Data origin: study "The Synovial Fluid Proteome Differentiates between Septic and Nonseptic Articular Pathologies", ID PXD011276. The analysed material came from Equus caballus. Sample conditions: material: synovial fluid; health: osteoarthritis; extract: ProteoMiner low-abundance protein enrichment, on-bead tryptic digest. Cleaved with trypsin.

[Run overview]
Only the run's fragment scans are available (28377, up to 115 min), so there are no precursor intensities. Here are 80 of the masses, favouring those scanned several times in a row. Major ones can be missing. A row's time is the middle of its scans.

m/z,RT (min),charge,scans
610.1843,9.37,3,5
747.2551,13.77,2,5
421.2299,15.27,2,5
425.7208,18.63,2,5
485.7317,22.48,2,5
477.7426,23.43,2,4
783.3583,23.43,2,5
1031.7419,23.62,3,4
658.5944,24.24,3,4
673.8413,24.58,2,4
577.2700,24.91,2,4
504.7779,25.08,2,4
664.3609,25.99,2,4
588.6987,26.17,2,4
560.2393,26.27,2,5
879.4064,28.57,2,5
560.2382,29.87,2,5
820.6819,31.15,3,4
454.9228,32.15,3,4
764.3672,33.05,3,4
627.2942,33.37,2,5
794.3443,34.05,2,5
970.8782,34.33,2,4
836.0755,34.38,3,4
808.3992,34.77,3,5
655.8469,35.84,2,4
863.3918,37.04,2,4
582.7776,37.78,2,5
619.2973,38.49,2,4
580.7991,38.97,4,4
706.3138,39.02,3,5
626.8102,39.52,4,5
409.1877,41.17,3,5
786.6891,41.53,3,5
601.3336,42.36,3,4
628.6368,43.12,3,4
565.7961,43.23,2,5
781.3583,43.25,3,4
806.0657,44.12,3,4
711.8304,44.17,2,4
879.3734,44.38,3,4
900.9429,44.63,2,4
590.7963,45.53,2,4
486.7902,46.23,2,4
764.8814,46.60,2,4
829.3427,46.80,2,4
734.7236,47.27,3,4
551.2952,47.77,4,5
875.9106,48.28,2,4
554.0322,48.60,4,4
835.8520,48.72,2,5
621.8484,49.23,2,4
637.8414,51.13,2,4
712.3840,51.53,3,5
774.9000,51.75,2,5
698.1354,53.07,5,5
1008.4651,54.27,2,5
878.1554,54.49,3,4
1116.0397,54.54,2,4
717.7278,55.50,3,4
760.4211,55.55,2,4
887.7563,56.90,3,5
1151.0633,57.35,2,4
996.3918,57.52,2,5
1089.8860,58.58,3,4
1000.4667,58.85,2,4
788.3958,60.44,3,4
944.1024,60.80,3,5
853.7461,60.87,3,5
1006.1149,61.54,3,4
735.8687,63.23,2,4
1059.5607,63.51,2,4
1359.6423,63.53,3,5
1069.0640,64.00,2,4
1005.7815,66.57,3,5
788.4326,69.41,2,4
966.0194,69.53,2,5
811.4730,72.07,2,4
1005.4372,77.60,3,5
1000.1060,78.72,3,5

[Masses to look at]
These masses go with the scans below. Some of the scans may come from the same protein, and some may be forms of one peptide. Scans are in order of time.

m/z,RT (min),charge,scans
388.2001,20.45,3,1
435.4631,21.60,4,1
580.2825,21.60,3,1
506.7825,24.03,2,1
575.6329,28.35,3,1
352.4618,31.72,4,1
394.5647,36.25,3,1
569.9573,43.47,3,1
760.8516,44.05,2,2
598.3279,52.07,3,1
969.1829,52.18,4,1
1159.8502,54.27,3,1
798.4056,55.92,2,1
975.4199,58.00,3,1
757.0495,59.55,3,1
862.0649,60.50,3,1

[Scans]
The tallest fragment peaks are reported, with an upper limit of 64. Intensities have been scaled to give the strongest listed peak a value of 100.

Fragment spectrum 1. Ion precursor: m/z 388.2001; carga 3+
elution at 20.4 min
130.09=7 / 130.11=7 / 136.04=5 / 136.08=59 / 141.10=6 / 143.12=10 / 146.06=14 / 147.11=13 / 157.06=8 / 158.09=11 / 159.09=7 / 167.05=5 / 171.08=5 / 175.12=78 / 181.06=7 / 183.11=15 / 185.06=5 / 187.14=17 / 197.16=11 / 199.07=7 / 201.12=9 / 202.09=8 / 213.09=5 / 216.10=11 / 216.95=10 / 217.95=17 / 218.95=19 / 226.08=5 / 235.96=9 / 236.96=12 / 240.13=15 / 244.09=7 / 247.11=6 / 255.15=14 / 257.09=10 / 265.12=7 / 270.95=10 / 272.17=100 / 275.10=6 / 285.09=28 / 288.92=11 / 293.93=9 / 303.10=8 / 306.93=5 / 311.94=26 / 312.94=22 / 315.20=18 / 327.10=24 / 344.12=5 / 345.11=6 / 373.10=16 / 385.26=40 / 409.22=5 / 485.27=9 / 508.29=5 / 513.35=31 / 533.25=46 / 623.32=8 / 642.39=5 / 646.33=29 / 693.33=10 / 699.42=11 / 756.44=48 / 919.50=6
Top candidate: NEYGGEKIPR
Posterior probability: 99%
Protein: Complement C1r subcomponent (C1R, F6Z5L1)
Ions assigned:
130.09=7 = ? / 130.11=7 = ? / 136.04=5 = ? / 136.08=59 = imm(Y) / 141.10=6 = ? / 143.12=10 = ? / 146.06=14 = ? / 147.11=13 = ? / 157.06=8 = ? / 158.09=11 = y1-NH3 / 159.09=7 = ? / 167.05=5 = ? / 171.08=5 = ? / 175.12=78 = y1 / 181.06=7 = ? / 183.11=15 = ? / 185.06=5 = ? / 187.14=17 = ? / 197.16=11 = ? / 199.07=7 = ? / 201.12=9 = ? / 202.09=8 = ? / 213.09=5 = ? / 216.10=11 = a2 / 216.95=10 = ? / 217.95=17 = ? / 218.95=19 = ? / 226.08=5 = b2-H2O / 235.96=9 = ? / 236.96=12 = ? / 240.13=15 = ? / 244.09=7 = b2 / 247.11=6 = ? / 255.15=14 = y2-NH3 / 257.09=10 = ? / 265.12=7 = ? / 270.95=10 = ? / 272.17=100 = y2 / 275.10=6 = ? / 285.09=28 = ? / 288.92=11 = ? / 293.93=9 = ? / 303.10=8 = ? / 306.93=5 = ? / 311.94=26 = ? / 312.94=22 = ? / 315.20=18 = ? / 327.10=24 = ? / 344.12=5 = ? / 345.11=6 = ? / 373.10=16 = ? / 385.26=40 = y3 / 409.22=5 = ? / 485.27=9 = ? / 508.29=5 = ? / 513.35=31 = y4 / 533.25=46 = ? / 623.32=8 = ? / 642.39=5 = y5 / 646.33=29 = ? / 693.33=10 = ? / 699.42=11 = y6 / 756.44=48 = y7 / 919.50=6 = y8

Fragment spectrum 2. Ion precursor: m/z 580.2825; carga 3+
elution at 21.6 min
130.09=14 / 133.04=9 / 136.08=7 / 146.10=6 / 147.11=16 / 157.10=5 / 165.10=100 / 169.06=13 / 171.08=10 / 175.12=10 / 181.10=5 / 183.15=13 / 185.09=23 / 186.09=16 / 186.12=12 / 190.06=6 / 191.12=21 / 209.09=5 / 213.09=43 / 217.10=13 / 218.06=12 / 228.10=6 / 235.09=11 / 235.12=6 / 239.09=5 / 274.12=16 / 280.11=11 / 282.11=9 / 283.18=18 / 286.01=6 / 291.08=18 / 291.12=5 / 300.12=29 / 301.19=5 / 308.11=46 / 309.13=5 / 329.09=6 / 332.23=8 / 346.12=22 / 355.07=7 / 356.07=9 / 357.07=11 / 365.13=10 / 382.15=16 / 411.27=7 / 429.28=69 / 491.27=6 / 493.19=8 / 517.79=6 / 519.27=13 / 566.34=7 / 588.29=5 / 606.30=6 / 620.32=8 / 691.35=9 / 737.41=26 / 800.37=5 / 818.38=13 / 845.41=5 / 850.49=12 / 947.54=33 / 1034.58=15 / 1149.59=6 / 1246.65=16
Top candidate: FC[+57.0215]GQPDSPLGNHPGKK
Posterior probability: 99%
Protein: Complement C1r subcomponent (C1R, F6Z5L1)
Ions assigned:
130.09=14 = y1-NH3 / 133.04=9 = imm(C(cam)) / 136.08=7 = ? / 146.10=6 = ? / 147.11=16 = y1 / 157.10=5 = ? / 165.10=100 = ? / 169.06=13 = ? / 171.08=10 = ? / 175.12=10 = ? / 181.10=5 = ? / 183.15=13 = ? / 185.09=23 = ? / 186.09=16 = ? / 186.12=12 = ? / 190.06=6 = ? / 191.12=21 = ? / 209.09=5 = ? / 213.09=43 = ? / 217.10=13 = ? / 218.06=12 = ? / 228.10=6 = ? / 235.09=11 = ? / 235.12=6 = ? / 239.09=5 = ? / 274.12=16 = ? / 280.11=11 = a2 / 282.11=9 = internal PDS-H2O / 283.18=18 = internal PGK / 286.01=6 = ? / 291.08=18 = ? / 291.12=5 = ? / 300.12=29 = internal PDS / 301.19=5 = ? / 308.11=46 = b2 / 309.13=5 = internal GNH / 329.09=6 = ? / 332.23=8 = y3 / 346.12=22 = internal C[+57.0215]GQ / 355.07=7 = ? / 356.07=9 = ? / 357.07=11 = ? / 365.13=10 = b3 / 382.15=16 = ? / 411.27=7 = y4-H2O / 429.28=69 = y4 / 491.27=6 = ? / 493.19=8 = b4 / 517.79=6 = y10++ / 519.27=13 = internal PLGNH / 566.34=7 = y5 / 588.29=5 = ? / 606.30=6 = ? / 620.32=8 = ? / 691.35=9 = ? / 737.41=26 = y7 / 800.37=5 = ? / 818.38=13 = ? / 845.41=5 = ? / 850.49=12 = y8 / 947.54=33 = y9 / 1034.58=15 = y10 / 1149.59=6 = y11 / 1246.65=16 = y12

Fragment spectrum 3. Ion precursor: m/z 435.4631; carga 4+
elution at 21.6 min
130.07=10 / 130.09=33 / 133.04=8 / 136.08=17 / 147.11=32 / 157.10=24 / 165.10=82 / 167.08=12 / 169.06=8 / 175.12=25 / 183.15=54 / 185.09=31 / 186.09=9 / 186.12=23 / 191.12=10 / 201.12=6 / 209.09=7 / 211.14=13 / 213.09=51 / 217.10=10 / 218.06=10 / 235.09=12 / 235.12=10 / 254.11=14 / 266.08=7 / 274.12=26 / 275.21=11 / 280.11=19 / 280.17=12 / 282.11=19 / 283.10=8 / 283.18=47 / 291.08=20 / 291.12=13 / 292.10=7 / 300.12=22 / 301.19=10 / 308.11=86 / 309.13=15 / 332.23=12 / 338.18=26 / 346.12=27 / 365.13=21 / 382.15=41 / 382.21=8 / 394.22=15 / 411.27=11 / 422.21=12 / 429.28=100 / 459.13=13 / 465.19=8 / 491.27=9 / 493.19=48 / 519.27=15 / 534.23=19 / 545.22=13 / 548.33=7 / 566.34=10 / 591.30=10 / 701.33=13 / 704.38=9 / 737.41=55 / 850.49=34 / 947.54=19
Same neutral mass as scan 2, at another charge and at about the same time. Shared peaks include that scan's b4, y1, y3, y4, y5, y7, y8 and y9.
Top candidate: FC[+57.0215]GQPDSPLGNHPGKK
Posterior probability: 99%
Protein: Complement C1r subcomponent (C1R, F6Z5L1)
Ions assigned:
130.07=10 = ? / 130.09=33 = y1-NH3 / 133.04=8 = imm(C(cam)) / 136.08=17 = ? / 147.11=32 = y1 / 157.10=24 = ? / 165.10=82 = ? / 167.08=12 = ? / 169.06=8 = ? / 175.12=25 = ? / 183.15=54 = ? / 185.09=31 = ? / 186.09=9 = ? / 186.12=23 = ? / 191.12=10 = ? / 201.12=6 = ? / 209.09=7 = ? / 211.14=13 = ? / 213.09=51 = ? / 217.10=10 = ? / 218.06=10 = ? / 235.09=12 = ? / 235.12=10 = ? / 254.11=14 = ? / 266.08=7 = ? / 274.12=26 = ? / 275.21=11 = y2 / 280.11=19 = a2 / 280.17=12 = ? / 282.11=19 = internal PDS-H2O / 283.10=8 = ? / 283.18=47 = internal PGK / 291.08=20 = ? / 291.12=13 = ? / 292.10=7 = ? / 300.12=22 = internal PDS / 301.19=10 = ? / 308.11=86 = b2 / 309.13=15 = internal GNH / 332.23=12 = y3 / 338.18=26 = ? / 346.12=27 = internal C[+57.0215]GQ / 365.13=21 = b3 / 382.15=41 = ? / 382.21=8 = internal PLGN / 394.22=15 = ? / 411.27=11 = y4-H2O / 422.21=12 = internal LGNH / 429.28=100 = y4 / 459.13=13 = ? / 465.19=8 = a4 / 491.27=9 = ? / 493.19=48 = b4 / 519.27=15 = internal PLGNH / 534.23=19 = ? / 545.22=13 = ? / 548.33=7 = ? / 566.34=10 = y5 / 591.30=10 = ? / 701.33=13 = ? / 704.38=9 = ? / 737.41=55 = y7 / 850.49=34 = y8 / 947.54=19 = y9

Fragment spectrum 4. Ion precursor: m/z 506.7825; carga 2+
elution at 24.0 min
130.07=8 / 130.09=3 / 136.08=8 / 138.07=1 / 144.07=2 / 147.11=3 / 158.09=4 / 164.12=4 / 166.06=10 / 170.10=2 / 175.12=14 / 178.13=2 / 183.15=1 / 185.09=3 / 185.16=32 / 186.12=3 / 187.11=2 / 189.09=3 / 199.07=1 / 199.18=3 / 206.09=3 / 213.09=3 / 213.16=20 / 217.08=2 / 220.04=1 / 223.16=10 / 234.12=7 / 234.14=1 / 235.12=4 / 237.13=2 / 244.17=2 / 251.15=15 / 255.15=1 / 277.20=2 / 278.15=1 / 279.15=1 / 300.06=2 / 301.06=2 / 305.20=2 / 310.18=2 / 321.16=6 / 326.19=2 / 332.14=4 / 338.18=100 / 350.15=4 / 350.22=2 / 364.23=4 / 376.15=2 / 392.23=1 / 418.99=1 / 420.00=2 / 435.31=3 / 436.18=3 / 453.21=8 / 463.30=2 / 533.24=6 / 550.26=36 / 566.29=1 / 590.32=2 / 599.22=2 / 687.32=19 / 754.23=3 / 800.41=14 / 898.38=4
Top candidate: VIIHPDYR
Posterior probability: 99%
Protein: Complement C1r subcomponent (C1R, F6Z5L1)
Ions assigned:
130.07=8 = ? / 130.09=3 = ? / 136.08=8 = imm(Y) / 138.07=1 = ? / 144.07=2 = ? / 147.11=3 = ? / 158.09=4 = y1-NH3 / 164.12=4 = ? / 166.06=10 = ? / 170.10=2 = ? / 175.12=14 = y1 / 178.13=2 = ? / 183.15=1 = ? / 185.09=3 = internal PD-CO / 185.16=32 = a2 / 186.12=3 = ? / 187.11=2 = ? / 189.09=3 = ? / 199.07=1 = ? / 199.18=3 = ? / 206.09=3 = ? / 213.09=3 = internal PD / 213.16=20 = b2 / 217.08=2 = ? / 220.04=1 = ? / 223.16=10 = internal IH-CO / 234.12=7 = ? / 234.14=1 = ? / 235.12=4 = internal HP / 237.13=2 = ? / 244.17=2 = ? / 251.15=15 = internal IH / 255.15=1 = ? / 277.20=2 = ? / 278.15=1 = ? / 279.15=1 = ? / 300.06=2 = ? / 301.06=2 = ? / 305.20=2 = ? / 310.18=2 = ? / 321.16=6 = y2-NH3 / 326.19=2 = ? / 332.14=4 = ? / 338.18=100 = y2 / 350.15=4 = internal HPD / 350.22=2 = ? / 364.23=4 = internal IIH / 376.15=2 = internal PDY / 392.23=1 = ? / 418.99=1 = ? / 420.00=2 = ? / 435.31=3 = a4 / 436.18=3 = y3-NH3 / 453.21=8 = y3 / 463.30=2 = b4 / 533.24=6 = y4-NH3 / 550.26=36 = y4 / 566.29=1 = ? / 590.32=2 = ? / 599.22=2 = ? / 687.32=19 = y5 / 754.23=3 = ? / 800.41=14 = y6 / 898.38=4 = ?

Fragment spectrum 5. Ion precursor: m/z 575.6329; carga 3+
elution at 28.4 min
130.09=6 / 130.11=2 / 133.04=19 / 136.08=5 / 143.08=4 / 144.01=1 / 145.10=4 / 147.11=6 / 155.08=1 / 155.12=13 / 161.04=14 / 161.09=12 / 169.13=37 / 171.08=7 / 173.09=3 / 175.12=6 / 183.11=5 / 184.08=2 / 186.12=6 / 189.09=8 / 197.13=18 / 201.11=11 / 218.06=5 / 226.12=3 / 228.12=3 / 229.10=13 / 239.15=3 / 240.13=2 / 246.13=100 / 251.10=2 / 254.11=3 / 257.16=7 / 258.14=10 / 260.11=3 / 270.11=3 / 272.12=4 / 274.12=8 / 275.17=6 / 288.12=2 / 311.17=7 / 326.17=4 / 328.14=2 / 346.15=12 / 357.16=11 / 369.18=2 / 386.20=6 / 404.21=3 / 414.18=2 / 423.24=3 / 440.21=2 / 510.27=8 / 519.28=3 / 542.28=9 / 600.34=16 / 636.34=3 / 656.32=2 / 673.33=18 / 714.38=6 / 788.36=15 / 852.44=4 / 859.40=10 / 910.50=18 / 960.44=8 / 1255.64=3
Top candidate: C[+57.0215]LPVC[+57.0215]GKPVNPVEQK
Posterior probability: 99%
Protein: Complement C1r subcomponent (C1R, F6Z5L1)
Ions assigned:
130.09=6 = y1-NH3 / 130.11=2 = ? / 133.04=19 = a1 / 136.08=5 = ? / 143.08=4 = ? / 144.01=1 = ? / 145.10=4 = ? / 147.11=6 = y1 / 155.08=1 = ? / 155.12=13 = ? / 161.04=14 = ? / 161.09=12 = ? / 169.13=37 = ? / 171.08=7 = ? / 173.09=3 = ? / 175.12=6 = ? / 183.11=5 = ? / 184.08=2 = ? / 186.12=6 = ? / 189.09=8 = ? / 197.13=18 = ? / 201.11=11 = ? / 218.06=5 = ? / 226.12=3 = ? / 228.12=3 = ? / 229.10=13 = ? / 239.15=3 = ? / 240.13=2 = ? / 246.13=100 = a2 / 251.10=2 = ? / 254.11=3 = ? / 257.16=7 = y2-H2O / 258.14=10 = y2-NH3 / 260.11=3 = ? / 270.11=3 = ? / 272.12=4 = ? / 274.12=8 = b2 / 275.17=6 = y2 / 288.12=2 = ? / 311.17=7 = internal PVN / 326.17=4 = internal PVE / 328.14=2 = ? / 346.15=12 = internal C[+57.0215]GK / 357.16=11 = internal PVC[+57.0215] / 369.18=2 = ? / 386.20=6 = y3-H2O / 404.21=3 = y3 / 414.18=2 = internal PVC[+57.0215]G / 423.24=3 = ? / 440.21=2 = internal NPVE / 510.27=8 = ? / 519.28=3 = ? / 542.28=9 = internal PVC[+57.0215]GK / 600.34=16 = y5 / 636.34=3 = internal PVNPVE / 656.32=2 = ? / 673.33=18 = ? / 714.38=6 = y6 / 788.36=15 = ? / 852.44=4 = ? / 859.40=10 = ? / 910.50=18 = y8 / 960.44=8 = ? / 1255.64=3 = y11
Another precursor seems to contribute: TSTADYSTFR/2 at m/z 574.77, with y1 175.12, b2 189.09, y3 423.24, y4 510.27, y5 673.33, y6 788.36, y7 859.40, y8 960.44

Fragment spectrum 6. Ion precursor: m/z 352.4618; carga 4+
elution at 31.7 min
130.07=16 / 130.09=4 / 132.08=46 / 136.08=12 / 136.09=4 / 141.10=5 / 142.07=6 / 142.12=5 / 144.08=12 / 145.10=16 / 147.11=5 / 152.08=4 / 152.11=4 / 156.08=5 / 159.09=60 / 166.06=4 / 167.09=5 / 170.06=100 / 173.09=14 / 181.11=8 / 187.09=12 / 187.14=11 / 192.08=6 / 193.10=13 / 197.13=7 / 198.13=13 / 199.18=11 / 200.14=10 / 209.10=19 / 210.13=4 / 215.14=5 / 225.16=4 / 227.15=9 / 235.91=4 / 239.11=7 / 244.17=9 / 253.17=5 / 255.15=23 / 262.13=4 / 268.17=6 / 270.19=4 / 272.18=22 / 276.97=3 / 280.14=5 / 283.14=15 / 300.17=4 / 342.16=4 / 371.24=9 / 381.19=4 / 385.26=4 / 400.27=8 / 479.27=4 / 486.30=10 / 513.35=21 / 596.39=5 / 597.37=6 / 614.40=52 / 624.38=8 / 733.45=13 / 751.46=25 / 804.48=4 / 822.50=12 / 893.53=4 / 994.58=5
Top candidate: WILTAAHTLRPK
Posterior probability: 99%
Protein: Complement C1r subcomponent (C1R, F6Z5L1)
Ions assigned:
130.07=16 = ? / 130.09=4 = y1-NH3 / 132.08=46 = ? / 136.08=12 = ? / 136.09=4 = ? / 141.10=5 = ? / 142.07=6 = ? / 142.12=5 = ? / 144.08=12 = ? / 145.10=16 = ? / 147.11=5 = y1 / 152.08=4 = ? / 152.11=4 = ? / 156.08=5 = ? / 159.09=60 = imm(W) / 166.06=4 = ? / 167.09=5 = ? / 170.06=100 = ? / 173.09=14 = ? / 181.11=8 = ? / 187.09=12 = ? / 187.14=11 = ? / 192.08=6 = ? / 193.10=13 = ? / 197.13=7 = ? / 198.13=13 = ? / 199.18=11 = ? / 200.14=10 = ? / 209.10=19 = ? / 210.13=4 = ? / 215.14=5 = ? / 225.16=4 = ? / 227.15=9 = ? / 235.91=4 = ? / 239.11=7 = ? / 244.17=9 = y2 / 253.17=5 = ? / 255.15=23 = ? / 262.13=4 = ? / 268.17=6 = ? / 270.19=4 = ? / 272.18=22 = a2 / 276.97=3 = ? / 280.14=5 = internal AAH / 283.14=15 = ? / 300.17=4 = b2 / 342.16=4 = ? / 371.24=9 = internal TLR / 381.19=4 = internal TAAH / 385.26=4 = a3 / 400.27=8 = y3 / 479.27=4 = ? / 486.30=10 = ? / 513.35=21 = y4 / 596.39=5 = y5-H2O / 597.37=6 = y5-NH3 / 614.40=52 = y5 / 624.38=8 = ? / 733.45=13 = y6-H2O / 751.46=25 = y6 / 804.48=4 = y7-H2O / 822.50=12 = y7 / 893.53=4 = y8 / 994.58=5 = y9

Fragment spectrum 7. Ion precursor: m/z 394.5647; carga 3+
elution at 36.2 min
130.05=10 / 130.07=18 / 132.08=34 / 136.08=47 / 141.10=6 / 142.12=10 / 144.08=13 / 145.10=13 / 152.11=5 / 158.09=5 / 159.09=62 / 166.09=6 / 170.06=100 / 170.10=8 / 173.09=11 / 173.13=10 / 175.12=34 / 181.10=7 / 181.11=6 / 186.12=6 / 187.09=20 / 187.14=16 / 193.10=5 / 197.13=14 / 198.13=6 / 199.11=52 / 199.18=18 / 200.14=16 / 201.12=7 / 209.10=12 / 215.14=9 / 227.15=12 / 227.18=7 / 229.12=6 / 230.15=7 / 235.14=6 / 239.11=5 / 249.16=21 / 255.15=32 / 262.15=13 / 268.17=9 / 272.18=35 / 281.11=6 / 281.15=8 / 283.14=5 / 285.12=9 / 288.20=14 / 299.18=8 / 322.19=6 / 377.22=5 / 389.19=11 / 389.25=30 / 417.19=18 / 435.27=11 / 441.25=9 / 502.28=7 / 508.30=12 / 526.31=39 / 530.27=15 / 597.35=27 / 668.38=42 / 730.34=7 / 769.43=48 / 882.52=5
Compared with scan 6, the neutral mass is about 225.15 Da lighter. Moved by the same mass: that scan's y3 to 175.12 (y1 here), y4 to 288.20 (y2 here), y5 to 389.25 (y3 here), y6 to 526.31 (y4 here), y7 to 597.35 (y5 here).
Top candidate: WILTAAHTLR
Posterior probability: 99%
Protein: Complement C1r subcomponent (C1R, F6Z5L1)
Ions assigned:
130.05=10 = ? / 130.07=18 = ? / 132.08=34 = ? / 136.08=47 = ? / 141.10=6 = ? / 142.12=10 = ? / 144.08=13 = ? / 145.10=13 = ? / 152.11=5 = ? / 158.09=5 = y1-NH3 / 159.09=62 = imm(W) / 166.09=6 = ? / 170.06=100 = ? / 170.10=8 = ? / 173.09=11 = ? / 173.13=10 = ? / 175.12=34 = y1 / 181.10=7 = ? / 181.11=6 = ? / 186.12=6 = y3-H2O++ / 187.09=20 = ? / 187.14=16 = ? / 193.10=5 = ? / 197.13=14 = ? / 198.13=6 = ? / 199.11=52 = ? / 199.18=18 = ? / 200.14=16 = ? / 201.12=7 = ? / 209.10=12 = ? / 215.14=9 = ? / 227.15=12 = ? / 227.18=7 = ? / 229.12=6 = ? / 230.15=7 = ? / 235.14=6 = ? / 239.11=5 = ? / 249.16=21 = ? / 255.15=32 = ? / 262.15=13 = ? / 268.17=9 = ? / 272.18=35 = a2 / 281.11=6 = ? / 281.15=8 = ? / 283.14=5 = ? / 285.12=9 = ? / 288.20=14 = y2 / 299.18=8 = y5++ / 322.19=6 = ? / 377.22=5 = ? / 389.19=11 = ? / 389.25=30 = y3 / 417.19=18 = ? / 435.27=11 = ? / 441.25=9 = ? / 502.28=7 = ? / 508.30=12 = y4-H2O / 526.31=39 = y4 / 530.27=15 = ? / 597.35=27 = y5 / 668.38=42 = y6 / 730.34=7 = ? / 769.43=48 = y7 / 882.52=5 = y8

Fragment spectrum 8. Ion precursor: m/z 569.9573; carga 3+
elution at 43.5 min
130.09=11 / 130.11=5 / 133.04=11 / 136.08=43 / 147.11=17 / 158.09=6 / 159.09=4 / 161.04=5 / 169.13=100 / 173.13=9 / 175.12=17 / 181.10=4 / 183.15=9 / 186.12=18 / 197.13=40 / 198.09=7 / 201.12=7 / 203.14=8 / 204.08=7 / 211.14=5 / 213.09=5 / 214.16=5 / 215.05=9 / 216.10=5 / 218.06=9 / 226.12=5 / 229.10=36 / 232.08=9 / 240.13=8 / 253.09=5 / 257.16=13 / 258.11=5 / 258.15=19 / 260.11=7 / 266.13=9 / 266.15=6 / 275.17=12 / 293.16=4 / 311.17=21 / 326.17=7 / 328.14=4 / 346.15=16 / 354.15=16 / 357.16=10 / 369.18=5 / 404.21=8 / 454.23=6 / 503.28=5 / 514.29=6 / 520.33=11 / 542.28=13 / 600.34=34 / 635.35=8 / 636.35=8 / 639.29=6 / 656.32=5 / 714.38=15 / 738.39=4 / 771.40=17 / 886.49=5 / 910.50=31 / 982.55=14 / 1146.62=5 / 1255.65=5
Compared with scan 5, the neutral mass is about 17.03 Da lighter. Shared peaks include that scan's y1, y2, y3, y5, y6, y8 and y11.
Top candidate: C[+39.9949]LPVC[+57.0215]GKPVNPVEQK
Posterior probability: 70%
Protein: Complement C1r subcomponent (C1R, F6Z5L1), if the peptide is right
Ions assigned:
130.09=11 = y1-NH3 / 130.11=5 = ? / 133.04=11 = imm(C(cam)) / 136.08=43 = ? / 147.11=17 = y1 / 158.09=6 = ? / 159.09=4 = ? / 161.04=5 = ? / 169.13=100 = ? / 173.13=9 = ? / 175.12=17 = ? / 181.10=4 = ? / 183.15=9 = ? / 186.12=18 = ? / 197.13=40 = ? / 198.09=7 = ? / 201.12=7 = ? / 203.14=8 = ? / 204.08=7 = ? / 211.14=5 = ? / 213.09=5 = ? / 214.16=5 = ? / 215.05=9 = ? / 216.10=5 = ? / 218.06=9 = ? / 226.12=5 = ? / 229.10=36 = a2 / 232.08=9 = ? / 240.13=8 = ? / 253.09=5 = ? / 257.16=13 = y2-H2O / 258.11=5 = ? / 258.15=19 = y2-NH3 / 260.11=7 = ? / 266.13=9 = ? / 266.15=6 = ? / 275.17=12 = y2 / 293.16=4 = ? / 311.17=21 = internal PVN / 326.17=7 = internal PVE / 328.14=4 = ? / 346.15=16 = internal C[+57.0215]GK / 354.15=16 = b3 / 357.16=10 = internal PVC[+57.0215] / 369.18=5 = ? / 404.21=8 = y3 / 454.23=6 = internal PVEQ / 503.28=5 = y4 / 514.29=6 = ? / 520.33=11 = ? / 542.28=13 = internal PVC[+57.0215]GK / 600.34=34 = y5 / 635.35=8 = ? / 636.35=8 = ? / 639.29=6 = ? / 656.32=5 = ? / 714.38=15 = y6 / 738.39=4 = ? / 771.40=17 = ? / 886.49=5 = ? / 910.50=31 = y8 / 982.55=14 = ? / 1146.62=5 = ? / 1255.65=5 = y11

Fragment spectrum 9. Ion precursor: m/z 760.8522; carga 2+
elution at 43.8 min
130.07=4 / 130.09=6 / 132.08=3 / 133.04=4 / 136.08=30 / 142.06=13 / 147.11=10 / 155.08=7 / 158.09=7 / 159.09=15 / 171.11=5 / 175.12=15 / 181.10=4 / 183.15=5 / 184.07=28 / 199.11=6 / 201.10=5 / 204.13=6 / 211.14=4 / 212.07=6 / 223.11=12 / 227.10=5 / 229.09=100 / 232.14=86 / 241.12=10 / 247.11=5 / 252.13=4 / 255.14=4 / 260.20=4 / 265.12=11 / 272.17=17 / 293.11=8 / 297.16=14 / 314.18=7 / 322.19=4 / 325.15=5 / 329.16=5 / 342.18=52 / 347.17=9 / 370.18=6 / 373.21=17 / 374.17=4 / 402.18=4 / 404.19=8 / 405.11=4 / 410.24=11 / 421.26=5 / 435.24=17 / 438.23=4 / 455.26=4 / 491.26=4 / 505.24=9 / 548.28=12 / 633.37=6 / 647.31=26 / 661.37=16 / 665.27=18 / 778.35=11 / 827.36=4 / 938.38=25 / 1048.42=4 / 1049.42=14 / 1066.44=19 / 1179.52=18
Top candidate: none found

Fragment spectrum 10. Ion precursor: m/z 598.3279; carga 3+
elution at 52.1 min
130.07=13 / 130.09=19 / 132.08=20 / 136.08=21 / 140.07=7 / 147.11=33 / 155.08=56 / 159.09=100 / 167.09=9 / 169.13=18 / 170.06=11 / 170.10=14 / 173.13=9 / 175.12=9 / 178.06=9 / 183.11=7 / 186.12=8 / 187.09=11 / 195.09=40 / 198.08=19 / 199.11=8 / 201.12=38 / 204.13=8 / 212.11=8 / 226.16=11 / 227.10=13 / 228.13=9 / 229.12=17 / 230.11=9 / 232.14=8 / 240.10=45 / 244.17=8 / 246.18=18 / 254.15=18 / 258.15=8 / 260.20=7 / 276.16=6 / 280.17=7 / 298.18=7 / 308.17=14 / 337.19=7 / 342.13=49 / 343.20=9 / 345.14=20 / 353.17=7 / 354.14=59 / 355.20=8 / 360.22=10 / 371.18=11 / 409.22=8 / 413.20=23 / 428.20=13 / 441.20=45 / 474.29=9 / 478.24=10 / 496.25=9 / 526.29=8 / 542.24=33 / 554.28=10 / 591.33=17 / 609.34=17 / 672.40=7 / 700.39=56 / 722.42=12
Top candidate: GHITSILNAWPEDVIK
Posterior probability: 99%
Protein: Malic enzyme (ME1, A0A3Q2LP79)
Ions assigned:
130.07=13 = ? / 130.09=19 = y1-NH3 / 132.08=20 = ? / 136.08=21 = ? / 140.07=7 = ? / 147.11=33 = y1 / 155.08=56 = ? / 159.09=100 = imm(W) / 167.09=9 = a2 / 169.13=18 = ? / 170.06=11 = ? / 170.10=14 = ? / 173.13=9 = ? / 175.12=9 = ? / 178.06=9 = ? / 183.11=7 = ? / 186.12=8 = ? / 187.09=11 = ? / 195.09=40 = b2 / 198.08=19 = ? / 199.11=8 = ? / 201.12=38 = ? / 204.13=8 = ? / 212.11=8 = ? / 226.16=11 = ? / 227.10=13 = ? / 228.13=9 = ? / 229.12=17 = ? / 230.11=9 = ? / 232.14=8 = ? / 240.10=45 = ? / 244.17=8 = ? / 246.18=18 = ? / 254.15=18 = ? / 258.15=8 = ? / 260.20=7 = y2 / 276.16=6 = ? / 280.17=7 = ? / 298.18=7 = ? / 308.17=14 = b3 / 337.19=7 = ? / 342.13=49 = internal PED / 343.20=9 = ? / 345.14=20 = ? / 353.17=7 = ? / 354.14=59 = ? / 355.20=8 = ? / 360.22=10 = ? / 371.18=11 = ? / 409.22=8 = b4 / 413.20=23 = ? / 428.20=13 = ? / 441.20=45 = internal PEDV / 474.29=9 = y4 / 478.24=10 = b5-H2O / 496.25=9 = b5 / 526.29=8 = ? / 542.24=33 = ? / 554.28=10 = internal PEDVI / 591.33=17 = b6-H2O / 609.34=17 = b6 / 672.40=7 = ? / 700.39=56 = y6 / 722.42=12 = b7

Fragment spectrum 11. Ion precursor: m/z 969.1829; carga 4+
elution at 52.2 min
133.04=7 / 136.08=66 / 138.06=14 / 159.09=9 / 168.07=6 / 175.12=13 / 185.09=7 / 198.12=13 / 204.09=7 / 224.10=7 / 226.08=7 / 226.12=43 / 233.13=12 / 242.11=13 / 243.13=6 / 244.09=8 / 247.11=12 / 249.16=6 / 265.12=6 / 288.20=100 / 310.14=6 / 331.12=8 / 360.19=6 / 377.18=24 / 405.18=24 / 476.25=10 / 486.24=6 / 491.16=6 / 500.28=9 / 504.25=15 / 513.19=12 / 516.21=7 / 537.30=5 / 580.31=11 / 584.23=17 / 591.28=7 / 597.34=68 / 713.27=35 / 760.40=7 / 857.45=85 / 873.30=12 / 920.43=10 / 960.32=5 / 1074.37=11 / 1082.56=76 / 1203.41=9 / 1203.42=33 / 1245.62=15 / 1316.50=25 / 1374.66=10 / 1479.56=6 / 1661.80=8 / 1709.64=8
Top candidate: HSC[+57.0215]QAEC[+57.0215]SNELYTEPSGYVSSLEYPQPYPPDLR
Posterior probability: 99%
Protein: Complement C1r subcomponent (C1R, F6Z5L1)
Ions assigned:
133.04=7 = imm(C(cam)) / 136.08=66 = imm(Y) / 138.06=14 = ? / 159.09=9 = ? / 168.07=6 = ? / 175.12=13 = y1 / 185.09=7 = internal PS / 198.12=13 = internal PQ-CO / 204.09=7 = ? / 224.10=7 = internal PSG-H2O / 226.08=7 = internal NE-H2O / 226.12=43 = internal PQ / 233.13=12 = ? / 242.11=13 = internal PSG / 243.13=6 = internal EL / 244.09=8 = internal NE / 247.11=12 = internal YT-H2O / 249.16=6 = ? / 265.12=6 = internal YT / 288.20=100 = y2 / 310.14=6 = internal PPD / 331.12=8 = internal SNE / 360.19=6 = ? / 377.18=24 = ? / 405.18=24 = internal PSGY / 476.25=10 = ? / 486.24=6 = internal YPQP / 491.16=6 = internal EC[+57.0215]SN / 500.28=9 = y4 / 504.25=15 = internal PSGYV / 513.19=12 = b4 / 516.21=7 = ? / 537.30=5 = ? / 580.31=11 = y5-NH3 / 584.23=17 = b5 / 591.28=7 = internal PSGYVS / 597.34=68 = y5 / 713.27=35 = b6 / 760.40=7 = y6 / 857.45=85 = y7 / 873.30=12 = b7 / 920.43=10 = ? / 960.32=5 = b8 / 1074.37=11 = b9 / 1082.56=76 = y9 / 1203.41=9 = ? / 1203.42=33 = b10 / 1245.62=15 = y10 / 1316.50=25 = b11 / 1374.66=10 = y11 / 1479.56=6 = b12 / 1661.80=8 = y14 / 1709.64=8 = b14

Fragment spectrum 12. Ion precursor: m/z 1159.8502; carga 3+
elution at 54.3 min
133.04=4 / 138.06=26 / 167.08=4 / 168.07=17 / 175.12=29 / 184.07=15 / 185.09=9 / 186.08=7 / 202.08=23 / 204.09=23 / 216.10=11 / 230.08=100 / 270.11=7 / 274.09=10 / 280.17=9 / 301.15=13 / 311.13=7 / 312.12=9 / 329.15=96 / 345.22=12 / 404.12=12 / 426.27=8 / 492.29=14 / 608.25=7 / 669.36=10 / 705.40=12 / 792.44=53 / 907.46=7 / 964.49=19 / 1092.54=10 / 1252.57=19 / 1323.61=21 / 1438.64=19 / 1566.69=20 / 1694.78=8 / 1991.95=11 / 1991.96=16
Top candidate: NDVFSQNMFC[+57.0215]AGDPSLKQDAC[+57.0215]QGDSGGVFAVR
Posterior probability: 99%
Protein: Complement C1r subcomponent (C1R, F6Z5L1)
Ions assigned:
133.04=4 = imm(C(cam)) / 138.06=26 = ? / 167.08=4 = internal PS-H2O / 168.07=17 = ? / 175.12=29 = y1 / 184.07=15 = ? / 185.09=9 = internal PS / 186.08=7 = ? / 202.08=23 = a2 / 204.09=23 = ? / 216.10=11 = internal SQ / 230.08=100 = b2 / 270.11=7 = internal GDP / 274.09=10 = ? / 280.17=9 = ? / 301.15=13 = a3 / 311.13=7 = b3-H2O / 312.12=9 = b3-NH3 / 329.15=96 = b3 / 345.22=12 = y3 / 404.12=12 = internal C[+57.0215]AGD / 426.27=8 = internal PSLK / 492.29=14 = y4 / 608.25=7 = ? / 669.36=10 = internal PSLKQD / 705.40=12 = y7 / 792.44=53 = y8 / 907.46=7 = y9 / 964.49=19 = y10 / 1092.54=10 = y11 / 1252.57=19 = y12 / 1323.61=21 = y13 / 1438.64=19 = y14 / 1566.69=20 = y15 / 1694.78=8 = y16 / 1991.95=11 = ? / 1991.96=16 = y19

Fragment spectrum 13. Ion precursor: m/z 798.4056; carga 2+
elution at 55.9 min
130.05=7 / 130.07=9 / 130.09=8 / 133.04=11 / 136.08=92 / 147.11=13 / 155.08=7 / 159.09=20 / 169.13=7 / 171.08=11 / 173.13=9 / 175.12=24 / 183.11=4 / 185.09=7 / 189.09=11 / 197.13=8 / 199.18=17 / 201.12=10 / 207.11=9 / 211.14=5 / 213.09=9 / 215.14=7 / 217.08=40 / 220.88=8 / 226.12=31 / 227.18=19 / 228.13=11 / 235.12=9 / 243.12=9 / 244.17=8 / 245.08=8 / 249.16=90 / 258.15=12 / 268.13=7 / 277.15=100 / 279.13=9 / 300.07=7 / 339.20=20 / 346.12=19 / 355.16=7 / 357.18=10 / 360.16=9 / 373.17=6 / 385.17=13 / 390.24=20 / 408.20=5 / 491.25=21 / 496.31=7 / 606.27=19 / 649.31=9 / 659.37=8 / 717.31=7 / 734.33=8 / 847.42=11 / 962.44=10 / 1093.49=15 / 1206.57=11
Top candidate: YLLLMDLQDTNEK
Posterior probability: 99%
Protein: Malic enzyme (ME1, A0A3Q2LP79)
Ions assigned:
130.05=7 = ? / 130.07=9 = ? / 130.09=8 = y1-NH3 / 133.04=11 = ? / 136.08=92 = imm(Y) / 147.11=13 = y1 / 155.08=7 = ? / 159.09=20 = ? / 169.13=7 = ? / 171.08=11 = ? / 173.13=9 = ? / 175.12=24 = ? / 183.11=4 = ? / 185.09=7 = ? / 189.09=11 = internal DT-CO / 197.13=8 = ? / 199.18=17 = internal LL-CO / 201.12=10 = ? / 207.11=9 = ? / 211.14=5 = ? / 213.09=9 = ? / 215.14=7 = ? / 217.08=40 = internal DT / 220.88=8 = ? / 226.12=31 = ? / 227.18=19 = internal LL / 228.13=11 = ? / 235.12=9 = ? / 243.12=9 = ? / 244.17=8 = ? / 245.08=8 = ? / 249.16=90 = a2 / 258.15=12 = y2-H2O / 268.13=7 = ? / 277.15=100 = b2 / 279.13=9 = ? / 300.07=7 = ? / 339.20=20 = ? / 346.12=19 = ? / 355.16=7 = ? / 357.18=10 = internal DLQ / 360.16=9 = internal LMD / 373.17=6 = y3-NH3 / 385.17=13 = ? / 390.24=20 = b3 / 408.20=5 = ? / 491.25=21 = y4 / 496.31=7 = ? / 606.27=19 = y5 / 649.31=9 = ? / 659.37=8 = ? / 717.31=7 = y6-NH3 / 734.33=8 = y6 / 847.42=11 = y7 / 962.44=10 = y8 / 1093.49=15 = y9 / 1206.57=11 = y10

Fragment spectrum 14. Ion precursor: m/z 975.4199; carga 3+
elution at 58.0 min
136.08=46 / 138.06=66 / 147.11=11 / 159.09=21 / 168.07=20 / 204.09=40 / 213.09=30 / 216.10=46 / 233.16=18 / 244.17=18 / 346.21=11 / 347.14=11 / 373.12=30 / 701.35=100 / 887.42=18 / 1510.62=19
Top candidate: SQMYSADYDQILPDC[+57.0215]YSWPEEAQK
Posterior probability: 90%
Protein: Malic enzyme (ME1, A0A3Q2LP79)
Ions assigned:
136.08=46 = imm(Y) / 138.06=66 = ? / 147.11=11 = y1 / 159.09=21 = imm(W) / 168.07=20 = ? / 204.09=40 = ? / 213.09=30 = internal PD / 216.10=46 = b2 / 233.16=18 = ? / 244.17=18 = ? / 346.21=11 = y3 / 347.14=11 = b3 / 373.12=30 = internal PDC[+57.0215] / 701.35=100 = y6 / 887.42=18 = y7 / 1510.62=19 = ?

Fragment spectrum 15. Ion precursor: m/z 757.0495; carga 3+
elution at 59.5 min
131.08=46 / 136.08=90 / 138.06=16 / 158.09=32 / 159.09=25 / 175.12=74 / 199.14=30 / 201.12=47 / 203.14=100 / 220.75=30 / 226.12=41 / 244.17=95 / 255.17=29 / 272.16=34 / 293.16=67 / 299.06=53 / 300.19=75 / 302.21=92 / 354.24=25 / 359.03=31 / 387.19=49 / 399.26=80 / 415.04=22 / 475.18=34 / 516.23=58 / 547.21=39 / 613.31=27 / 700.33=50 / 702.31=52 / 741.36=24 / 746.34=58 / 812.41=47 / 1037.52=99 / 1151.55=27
Top candidate: [+57.0215]-TLDEFTILQNPQAQYQFR
Posterior probability: 75%
Protein: Complement C1r subcomponent (C1R, F6Z5L1), if the peptide is right
Ions assigned:
131.08=46 = a1 / 136.08=90 = imm(Y) / 138.06=16 = ? / 158.09=32 = y1-NH3 / 159.09=25 = ? / 175.12=74 = y1 / 199.14=30 = ? / 201.12=47 = ? / 203.14=100 = ? / 220.75=30 = ? / 226.12=41 = internal PQ / 244.17=95 = a2 / 255.17=29 = ? / 272.16=34 = b2 / 293.16=67 = ? / 299.06=53 = ? / 300.19=75 = ? / 302.21=92 = ? / 354.24=25 = ? / 359.03=31 = ? / 387.19=49 = b3 / 399.26=80 = ? / 415.04=22 = ? / 475.18=34 = ? / 516.23=58 = b4 / 547.21=39 = ? / 613.31=27 = y4 / 700.33=50 = ? / 702.31=52 = ? / 741.36=24 = y5 / 746.34=58 = b6-H2O / 812.41=47 = y6 / 1037.52=99 = y8 / 1151.55=27 = y9

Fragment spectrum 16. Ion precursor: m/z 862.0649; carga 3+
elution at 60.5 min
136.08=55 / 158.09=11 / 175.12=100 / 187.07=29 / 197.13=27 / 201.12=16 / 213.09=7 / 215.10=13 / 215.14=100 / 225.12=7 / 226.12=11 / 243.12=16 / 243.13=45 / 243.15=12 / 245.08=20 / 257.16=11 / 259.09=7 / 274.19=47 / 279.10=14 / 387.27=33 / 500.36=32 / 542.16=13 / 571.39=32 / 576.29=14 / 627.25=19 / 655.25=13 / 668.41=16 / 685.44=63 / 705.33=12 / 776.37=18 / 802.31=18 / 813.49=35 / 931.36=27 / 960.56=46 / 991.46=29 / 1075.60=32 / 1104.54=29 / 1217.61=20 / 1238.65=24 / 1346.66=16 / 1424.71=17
Top candidate: ELVDEEADEAHELLSQAESWQR
Posterior probability: 90%
Protein: Laminin subunit alpha-4 (LAMA4, F6ZDJ2)
Ions assigned:
136.08=55 = ? / 158.09=11 = y1-NH3 / 175.12=100 = y1 / 187.07=29 = ? / 197.13=27 = ? / 201.12=16 = ? / 213.09=7 = ? / 215.10=13 = ? / 215.14=100 = a2 / 225.12=7 = b2-H2O / 226.12=11 = ? / 243.12=16 = ? / 243.13=45 = b2 / 243.15=12 = ? / 245.08=20 = ? / 257.16=11 = ? / 259.09=7 = ? / 274.19=47 = ? / 279.10=14 = ? / 387.27=33 = ? / 500.36=32 = ? / 542.16=13 = ? / 571.39=32 = ? / 576.29=14 = y4 / 627.25=19 = ? / 655.25=13 = ? / 668.41=16 = ? / 685.44=63 = ? / 705.33=12 = y5 / 776.37=18 = y6 / 802.31=18 = ? / 813.49=35 = ? / 931.36=27 = ? / 960.56=46 = ? / 991.46=29 = y8 / 1075.60=32 = ? / 1104.54=29 = y9 / 1217.61=20 = y10 / 1238.65=24 = ? / 1346.66=16 = y11 / 1424.71=17 = ?

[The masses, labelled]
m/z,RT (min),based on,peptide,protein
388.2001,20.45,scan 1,NEYGGEKIPR,C1R
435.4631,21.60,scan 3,FC[+57.0215]GQPDSPLGNHPGKK,C1R
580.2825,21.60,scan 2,FC[+57.0215]GQPDSPLGNHPGKK,C1R
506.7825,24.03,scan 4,VIIHPDYR,C1R
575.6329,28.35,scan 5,C[+57.0215]LPVC[+57.0215]GKPVNPVEQK,C1R
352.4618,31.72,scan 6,WILTAAHTLRPK,C1R
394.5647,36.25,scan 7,WILTAAHTLR,C1R
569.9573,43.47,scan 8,C[+39.9949]LPVC[+57.0215]GKPVNPVEQK (uncertain),"C1R, if the peptide is right"
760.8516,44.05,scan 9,unknown,-
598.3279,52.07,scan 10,GHITSILNAWPEDVIK,ME1
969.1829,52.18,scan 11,HSC[+57.0215]QAEC[+57.0215]SNELYTEPSGYVSSLEYPQPYPPDLR,C1R
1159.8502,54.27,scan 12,NDVFSQNMFC[+57.0215]AGDPSLKQDAC[+57.0215]QGDSGGVFAVR,C1R
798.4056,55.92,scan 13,YLLLMDLQDTNEK,ME1
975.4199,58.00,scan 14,SQMYSADYDQILPDC[+57.0215]YSWPEEAQK,ME1
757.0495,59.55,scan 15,[+57.0215]-TLDEFTILQNPQAQYQFR (uncertain),"C1R, if the peptide is right"
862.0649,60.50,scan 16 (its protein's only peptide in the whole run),ELVDEEADEAHELLSQAESWQR,LAMA4 (rests on one peptide)

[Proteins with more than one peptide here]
- Scans 1, 2, 3, 4, 5, 6, 7, 11 and 12: 8 peptides of Complement C1r subcomponent (C1R, F6Z5L1). These scans cover residues 89-104, 188-220, 438-462, 497-508, 541-548 and 631-662 of its 706 residues. Scans 8 and 15 may belong here too.
- Scans 10, 13 and 14: 3 peptides of Malic enzyme (ME1, A0A3Q2LP79). These scans cover residues 57-69, 116-131 and 527-550 of its 557 residues.